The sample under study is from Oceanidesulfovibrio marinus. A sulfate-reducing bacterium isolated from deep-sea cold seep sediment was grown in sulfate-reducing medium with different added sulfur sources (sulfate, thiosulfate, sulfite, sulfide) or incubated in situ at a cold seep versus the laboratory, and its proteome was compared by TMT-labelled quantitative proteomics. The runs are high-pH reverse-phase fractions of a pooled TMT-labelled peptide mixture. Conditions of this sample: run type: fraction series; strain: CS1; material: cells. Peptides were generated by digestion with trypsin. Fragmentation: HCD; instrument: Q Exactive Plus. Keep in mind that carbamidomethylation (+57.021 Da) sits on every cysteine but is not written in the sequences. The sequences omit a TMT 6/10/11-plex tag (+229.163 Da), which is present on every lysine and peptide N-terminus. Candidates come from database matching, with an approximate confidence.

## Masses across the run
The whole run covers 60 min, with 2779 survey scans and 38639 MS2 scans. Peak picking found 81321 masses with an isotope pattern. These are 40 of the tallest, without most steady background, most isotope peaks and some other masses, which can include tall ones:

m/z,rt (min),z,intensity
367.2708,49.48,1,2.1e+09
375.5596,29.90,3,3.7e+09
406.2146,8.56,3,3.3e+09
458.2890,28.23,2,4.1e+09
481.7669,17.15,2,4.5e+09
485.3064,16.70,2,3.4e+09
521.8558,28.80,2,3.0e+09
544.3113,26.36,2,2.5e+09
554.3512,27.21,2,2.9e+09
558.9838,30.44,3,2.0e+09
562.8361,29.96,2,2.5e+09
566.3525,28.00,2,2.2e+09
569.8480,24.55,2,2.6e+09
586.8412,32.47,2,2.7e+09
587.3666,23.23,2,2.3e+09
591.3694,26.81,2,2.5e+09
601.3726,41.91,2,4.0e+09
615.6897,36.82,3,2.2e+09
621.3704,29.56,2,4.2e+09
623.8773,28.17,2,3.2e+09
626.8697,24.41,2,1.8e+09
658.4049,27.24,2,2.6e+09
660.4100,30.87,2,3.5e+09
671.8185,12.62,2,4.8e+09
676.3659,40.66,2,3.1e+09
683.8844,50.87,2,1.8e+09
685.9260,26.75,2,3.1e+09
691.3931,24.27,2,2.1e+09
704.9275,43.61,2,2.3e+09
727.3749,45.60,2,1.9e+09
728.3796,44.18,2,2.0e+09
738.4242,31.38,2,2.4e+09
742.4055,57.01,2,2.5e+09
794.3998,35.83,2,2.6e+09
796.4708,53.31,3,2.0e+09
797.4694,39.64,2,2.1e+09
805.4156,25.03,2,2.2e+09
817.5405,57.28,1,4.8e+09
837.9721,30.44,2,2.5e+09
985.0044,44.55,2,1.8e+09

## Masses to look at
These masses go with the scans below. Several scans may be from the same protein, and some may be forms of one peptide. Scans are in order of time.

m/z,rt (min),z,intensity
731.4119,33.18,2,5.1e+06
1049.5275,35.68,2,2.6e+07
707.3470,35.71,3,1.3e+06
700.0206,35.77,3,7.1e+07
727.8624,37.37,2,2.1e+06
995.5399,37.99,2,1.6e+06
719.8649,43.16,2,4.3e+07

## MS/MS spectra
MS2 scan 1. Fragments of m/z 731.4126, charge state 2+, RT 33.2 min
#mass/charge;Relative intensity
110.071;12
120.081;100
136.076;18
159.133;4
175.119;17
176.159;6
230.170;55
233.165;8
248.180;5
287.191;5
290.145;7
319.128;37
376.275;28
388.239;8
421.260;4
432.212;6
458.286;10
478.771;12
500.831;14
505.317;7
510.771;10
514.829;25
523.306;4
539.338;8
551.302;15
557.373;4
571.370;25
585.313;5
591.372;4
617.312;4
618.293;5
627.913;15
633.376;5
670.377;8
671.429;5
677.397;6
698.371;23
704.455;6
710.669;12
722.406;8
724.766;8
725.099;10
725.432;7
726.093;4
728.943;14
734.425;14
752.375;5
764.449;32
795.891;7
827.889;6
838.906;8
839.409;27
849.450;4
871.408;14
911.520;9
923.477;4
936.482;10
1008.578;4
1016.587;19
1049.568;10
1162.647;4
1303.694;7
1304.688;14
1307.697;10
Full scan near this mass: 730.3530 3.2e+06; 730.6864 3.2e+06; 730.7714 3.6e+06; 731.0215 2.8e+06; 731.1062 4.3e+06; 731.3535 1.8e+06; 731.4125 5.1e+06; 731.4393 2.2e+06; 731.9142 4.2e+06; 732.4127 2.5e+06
Ranking:
- GTYFPQYK - 0.98
Fragment matches: immonium F (120.081), immonium Y (136.076), intact tag (230.170), b1 (287.191), y1 (376.275), b2 (388.239), a3 (523.306), y2 (539.338), b3 (551.302), a4 (670.377), b4 (698.371), precursor-H2O²⁺ (722.406), y4 (764.449), y5 (911.520), b6 (923.477)

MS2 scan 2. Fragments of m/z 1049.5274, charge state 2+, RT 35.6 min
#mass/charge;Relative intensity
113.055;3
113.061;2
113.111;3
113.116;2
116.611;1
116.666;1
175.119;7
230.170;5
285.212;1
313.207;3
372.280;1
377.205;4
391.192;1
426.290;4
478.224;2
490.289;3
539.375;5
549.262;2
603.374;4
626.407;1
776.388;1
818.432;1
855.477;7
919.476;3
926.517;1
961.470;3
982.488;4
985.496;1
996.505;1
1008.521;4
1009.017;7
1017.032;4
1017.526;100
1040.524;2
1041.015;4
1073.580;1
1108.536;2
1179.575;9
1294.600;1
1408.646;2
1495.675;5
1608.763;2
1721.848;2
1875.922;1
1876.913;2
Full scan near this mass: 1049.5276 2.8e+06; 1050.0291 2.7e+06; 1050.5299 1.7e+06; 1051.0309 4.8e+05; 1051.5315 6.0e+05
Ranking:
- M[+15.9949]LISNDAFGQNIASSER - 0.99
Fragment matches: y1 (175.119), intact tag (230.170), b1 (377.205), y3 (391.192), b2-CH4SO (426.290), y4 (478.224), b2 (490.289), b3-CH4SO (539.375), y5 (549.262), b3 (603.374), b4-CH4SO (626.407), y7 (776.388), b6-CH4SO (855.477), b6 (919.476), b7-CH4SO (926.517), y9 (961.470), precursor-CH4SO²⁺ (1017.526), precursor-H2O²⁺ (1040.524), precursor-NH3²⁺ (1041.015), b8-CH4SO (1073.580), y10 (1108.536), y11 (1179.575), y12 (1294.600), y13 (1408.646), y14 (1495.675), y15 (1608.763), y16 (1721.848)

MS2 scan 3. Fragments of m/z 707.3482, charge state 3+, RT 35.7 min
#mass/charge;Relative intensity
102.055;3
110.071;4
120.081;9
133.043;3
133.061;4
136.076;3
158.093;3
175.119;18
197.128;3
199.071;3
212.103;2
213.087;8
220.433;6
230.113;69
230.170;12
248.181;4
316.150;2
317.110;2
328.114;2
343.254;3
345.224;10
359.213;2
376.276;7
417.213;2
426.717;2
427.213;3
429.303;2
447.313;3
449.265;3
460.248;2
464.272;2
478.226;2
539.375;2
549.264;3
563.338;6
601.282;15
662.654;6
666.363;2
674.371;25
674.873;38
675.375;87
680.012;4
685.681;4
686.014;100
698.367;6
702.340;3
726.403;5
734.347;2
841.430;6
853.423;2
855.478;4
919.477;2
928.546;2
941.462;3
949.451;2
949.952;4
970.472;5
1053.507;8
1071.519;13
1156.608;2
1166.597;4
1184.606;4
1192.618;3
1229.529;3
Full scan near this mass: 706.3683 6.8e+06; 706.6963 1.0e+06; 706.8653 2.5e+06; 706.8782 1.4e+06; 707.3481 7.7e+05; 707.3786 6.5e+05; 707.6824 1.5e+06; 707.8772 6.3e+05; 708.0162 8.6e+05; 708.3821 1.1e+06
Ranking:
- M[+15.9949]LISNDAFGQNIASSER plus a sodium ion in place of a proton (+21.982 Da), site not determined - 0.40
Fragment matches: immonium E (102.055), immonium F (120.081), y1-NH3 (158.093), y1 (175.119), intact tag (230.170), y4 (478.226), b3-CH4SO (539.375), y5 (549.264), precursor-CH4SO³⁺ (686.014), b6 (941.462)

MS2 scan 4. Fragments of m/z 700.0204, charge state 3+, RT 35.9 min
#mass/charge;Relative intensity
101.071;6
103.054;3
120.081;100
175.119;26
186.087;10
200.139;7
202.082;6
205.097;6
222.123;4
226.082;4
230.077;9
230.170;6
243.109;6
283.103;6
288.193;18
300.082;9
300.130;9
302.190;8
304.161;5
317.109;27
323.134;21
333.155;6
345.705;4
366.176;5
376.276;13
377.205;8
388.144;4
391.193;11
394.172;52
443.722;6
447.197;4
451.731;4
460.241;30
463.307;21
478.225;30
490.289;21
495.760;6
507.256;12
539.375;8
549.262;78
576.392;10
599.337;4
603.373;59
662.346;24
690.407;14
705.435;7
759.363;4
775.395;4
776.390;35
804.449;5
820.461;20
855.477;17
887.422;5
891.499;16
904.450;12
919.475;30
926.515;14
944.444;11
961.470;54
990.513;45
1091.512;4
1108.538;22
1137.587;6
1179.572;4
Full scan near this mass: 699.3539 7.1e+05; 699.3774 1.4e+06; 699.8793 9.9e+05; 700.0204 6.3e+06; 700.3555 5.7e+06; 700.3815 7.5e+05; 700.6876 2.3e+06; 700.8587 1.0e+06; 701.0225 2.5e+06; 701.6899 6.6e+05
The same neutral mass as scan 2, at another charge and at about the same time. Recurring here: scan 2's y1, y3, y4, y5, y7, y9, y10 and y11.
Ranking:
- M[+15.9949]LISNDAFGQNIASSER - 0.99
Fragment matches: immonium Q (101.071), immonium F (120.081), y1 (175.119), internal GQ (186.087), internal SN (202.082), internal FG (205.097), internal ND (230.077), intact tag (230.170), internal QN (243.109), internal GQN (300.130), y2 (304.161), internal SND (317.109), internal FGQ (333.155), b1 (377.205), internal SNDA (388.144), y3 (391.193), y8-H2O²⁺ (443.722), internal FGQN (447.197), y4 (478.225), b2 (490.289), b3-CH4SO (539.375), y5 (549.262), b3 (603.373), y6 (662.346), b4 (690.407), y7-NH3 (759.363), y7 (776.390), b5 (804.449), b6-CH4SO (855.477), y8-NH3 (887.422), y8 (904.450), b6 (919.475), b7-CH4SO (926.515), y9-NH3 (944.444), y9 (961.470), b7 (990.513), y10-NH3 (1091.512), y10 (1108.538), b8 (1137.587), y11 (1179.572)

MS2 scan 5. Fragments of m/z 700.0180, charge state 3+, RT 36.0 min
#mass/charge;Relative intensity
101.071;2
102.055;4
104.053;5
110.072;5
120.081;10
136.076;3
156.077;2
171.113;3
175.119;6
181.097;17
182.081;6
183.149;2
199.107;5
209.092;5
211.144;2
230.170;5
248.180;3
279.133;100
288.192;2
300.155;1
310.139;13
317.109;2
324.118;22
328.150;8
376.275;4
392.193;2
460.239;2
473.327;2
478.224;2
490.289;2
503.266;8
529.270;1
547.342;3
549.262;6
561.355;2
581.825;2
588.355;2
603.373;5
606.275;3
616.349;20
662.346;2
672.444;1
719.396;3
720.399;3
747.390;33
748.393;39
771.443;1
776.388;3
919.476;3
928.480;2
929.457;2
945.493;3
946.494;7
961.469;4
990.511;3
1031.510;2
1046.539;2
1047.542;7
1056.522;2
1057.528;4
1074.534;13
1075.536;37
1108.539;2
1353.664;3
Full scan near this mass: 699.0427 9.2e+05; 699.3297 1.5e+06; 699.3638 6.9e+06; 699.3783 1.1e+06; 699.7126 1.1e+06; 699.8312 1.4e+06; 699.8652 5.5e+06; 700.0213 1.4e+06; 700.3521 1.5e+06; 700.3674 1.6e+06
The same precursor as scan 4 and at about the same time. Recurring here: scan 4's b7, y1, y4, y5, y6, y7, y9 and y10.
Ranking:
- M[+15.9949]LISNDAFGQNIASSER - 0.90
Fragment matches: immonium Q (101.071), immonium E (102.055), immonium M (104.053), immonium F (120.081), y1 (175.119), intact tag (230.170), y4 (478.224), b2 (490.289), y5 (549.262), b3 (603.373), y6 (662.346), y7 (776.388), b6 (919.476), y9 (961.469), b7 (990.511), y10 (1108.539)

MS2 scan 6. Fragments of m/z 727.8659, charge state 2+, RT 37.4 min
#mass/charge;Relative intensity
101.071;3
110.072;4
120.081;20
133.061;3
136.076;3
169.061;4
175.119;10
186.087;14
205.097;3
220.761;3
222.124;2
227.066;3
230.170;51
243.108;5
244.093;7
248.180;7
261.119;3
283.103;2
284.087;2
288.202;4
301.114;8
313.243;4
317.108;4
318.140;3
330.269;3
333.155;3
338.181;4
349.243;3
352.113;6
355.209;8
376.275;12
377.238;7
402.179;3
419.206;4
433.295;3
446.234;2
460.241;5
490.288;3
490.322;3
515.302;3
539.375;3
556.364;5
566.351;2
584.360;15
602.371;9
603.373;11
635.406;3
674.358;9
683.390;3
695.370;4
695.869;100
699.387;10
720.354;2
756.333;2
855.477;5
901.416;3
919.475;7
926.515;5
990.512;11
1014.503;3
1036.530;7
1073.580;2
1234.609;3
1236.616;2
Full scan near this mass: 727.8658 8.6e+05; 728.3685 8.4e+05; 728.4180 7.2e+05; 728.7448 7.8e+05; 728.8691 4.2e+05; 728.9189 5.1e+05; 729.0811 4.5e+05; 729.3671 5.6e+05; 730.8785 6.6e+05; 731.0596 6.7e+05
Compared with scan 5, the neutral mass is about 643.31 Da lighter. Shared peaks include scan 5's b2, b3, b6 and b7.
Ranking:
- M[+15.9949]LISNDAFGQN - 0.80
Fragment matches: immonium Q (101.071), immonium F (120.081), y1 (133.061), intact tag (230.170), y2-H2O (243.108), y2-NH3 (244.093), y2 (261.119), y3-NH3 (301.114), y3 (318.140), b2 (490.288), b3-CH4SO (539.375), b3 (603.373), b6-CH4SO (855.477), b6 (919.475), b7-CH4SO (926.515), b7 (990.512), b8-CH4SO (1073.580)

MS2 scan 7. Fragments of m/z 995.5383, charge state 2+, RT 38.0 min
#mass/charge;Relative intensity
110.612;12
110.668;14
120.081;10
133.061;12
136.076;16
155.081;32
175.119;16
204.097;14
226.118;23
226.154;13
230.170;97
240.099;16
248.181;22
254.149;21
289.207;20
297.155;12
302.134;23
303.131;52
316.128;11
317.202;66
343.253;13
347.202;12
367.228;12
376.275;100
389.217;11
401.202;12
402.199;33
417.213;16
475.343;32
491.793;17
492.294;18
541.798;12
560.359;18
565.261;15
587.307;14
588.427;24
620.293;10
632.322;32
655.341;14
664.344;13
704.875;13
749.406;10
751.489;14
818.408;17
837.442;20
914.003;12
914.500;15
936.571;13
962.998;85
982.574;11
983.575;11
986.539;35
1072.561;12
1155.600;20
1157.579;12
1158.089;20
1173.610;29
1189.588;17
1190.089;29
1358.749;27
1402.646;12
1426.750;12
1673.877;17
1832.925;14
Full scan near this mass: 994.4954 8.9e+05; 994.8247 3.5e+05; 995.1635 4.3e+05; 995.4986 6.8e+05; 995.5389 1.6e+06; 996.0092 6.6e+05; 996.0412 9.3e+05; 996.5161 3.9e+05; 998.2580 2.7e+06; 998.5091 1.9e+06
Ranking:
- SPW[+31.9898]GTTYNAYLVK - 0.90
Fragment matches: immonium Y (136.076), intact tag (230.170), a1 (289.207), b1 (317.202), y1 (376.275), y2 (475.343), y3 (588.427), b3 (632.322), y4 (751.489), y12²⁺ (837.442), y6 (936.571), precursor-H2O²⁺ (986.539), y10 (1358.749), b10 (1402.646), y12 (1673.877)

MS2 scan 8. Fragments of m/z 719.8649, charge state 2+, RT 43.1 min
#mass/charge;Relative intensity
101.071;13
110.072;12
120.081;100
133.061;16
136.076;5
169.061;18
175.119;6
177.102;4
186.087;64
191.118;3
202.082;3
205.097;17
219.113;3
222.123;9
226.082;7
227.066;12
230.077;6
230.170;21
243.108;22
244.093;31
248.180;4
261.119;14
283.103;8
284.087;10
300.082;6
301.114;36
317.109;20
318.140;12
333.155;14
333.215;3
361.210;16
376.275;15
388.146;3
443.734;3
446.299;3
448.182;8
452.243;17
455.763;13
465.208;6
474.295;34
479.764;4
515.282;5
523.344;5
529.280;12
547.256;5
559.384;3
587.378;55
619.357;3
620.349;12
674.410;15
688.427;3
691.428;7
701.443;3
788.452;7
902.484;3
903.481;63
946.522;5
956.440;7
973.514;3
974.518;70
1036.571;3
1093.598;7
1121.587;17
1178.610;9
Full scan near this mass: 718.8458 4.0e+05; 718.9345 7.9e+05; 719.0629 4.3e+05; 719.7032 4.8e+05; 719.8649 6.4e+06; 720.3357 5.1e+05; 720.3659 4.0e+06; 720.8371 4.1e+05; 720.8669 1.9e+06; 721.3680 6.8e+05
Ranking:
- MLISNDAFGQN - 0.99
Fragment matches: immonium Q (101.071), immonium F (120.081), y1 (133.061), internal FG-CO (177.102), internal GQ (186.087), internal AF-CO (191.118), internal SN (202.082), internal FG (205.097), internal AF (219.113), internal ND (230.077), intact tag (230.170), y2-H2O (243.108), y2-NH3 (244.093), y2 (261.119), y3-NH3 (301.114), internal SND (317.109), y3 (318.140), internal FGQ (333.155), a1 (333.215), b1 (361.210), internal SNDA (388.146), a2 (446.299), y4-NH3 (448.182), y4 (465.208), b2 (474.295), a3 (559.384), b3 (587.378), b4 (674.410), b5 (788.452), b6 (903.481), a7 (946.522), b7 (974.518), a8 (1093.598), b8 (1121.587), b9 (1178.610)

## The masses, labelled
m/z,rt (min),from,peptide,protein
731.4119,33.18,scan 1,GTYFPQYK,FprA family A-type flavoprotein (A0A6P1ZEH7)
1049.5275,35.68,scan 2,M[+15.9949]LISNDAFGQNIASSER,FprA family A-type flavoprotein (A0A6P1ZEH7)
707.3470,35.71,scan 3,"M[+15.9949]LISNDAFGQNIASSER, carrying a sodium ion in place of a proton (+21.982 Da) at an undetermined site (only a guess)","FprA family A-type flavoprotein (A0A6P1ZEH7), if the peptide is right"
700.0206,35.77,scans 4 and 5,M[+15.9949]LISNDAFGQNIASSER,FprA family A-type flavoprotein (A0A6P1ZEH7)
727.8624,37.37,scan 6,M[+15.9949]LISNDAFGQN (uncertain),"FprA family A-type flavoprotein (A0A6P1ZEH7), if the peptide is right"
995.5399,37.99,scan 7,SPW[+31.9898]GTTYNAYLVK,FprA family A-type flavoprotein (A0A6P1ZEH7)
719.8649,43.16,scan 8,MLISNDAFGQN,FprA family A-type flavoprotein (A0A6P1ZEH7)

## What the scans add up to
- Scans 1, 2, 4, 5, 7 and 8: 4 peptides of FprA family A-type flavoprotein (DQK91_13865, A0A6P1ZEH7). These scans cover residues 29-41, 112-119 and 162-178 of its 403 residues. Scans 3 and 6 may belong here too.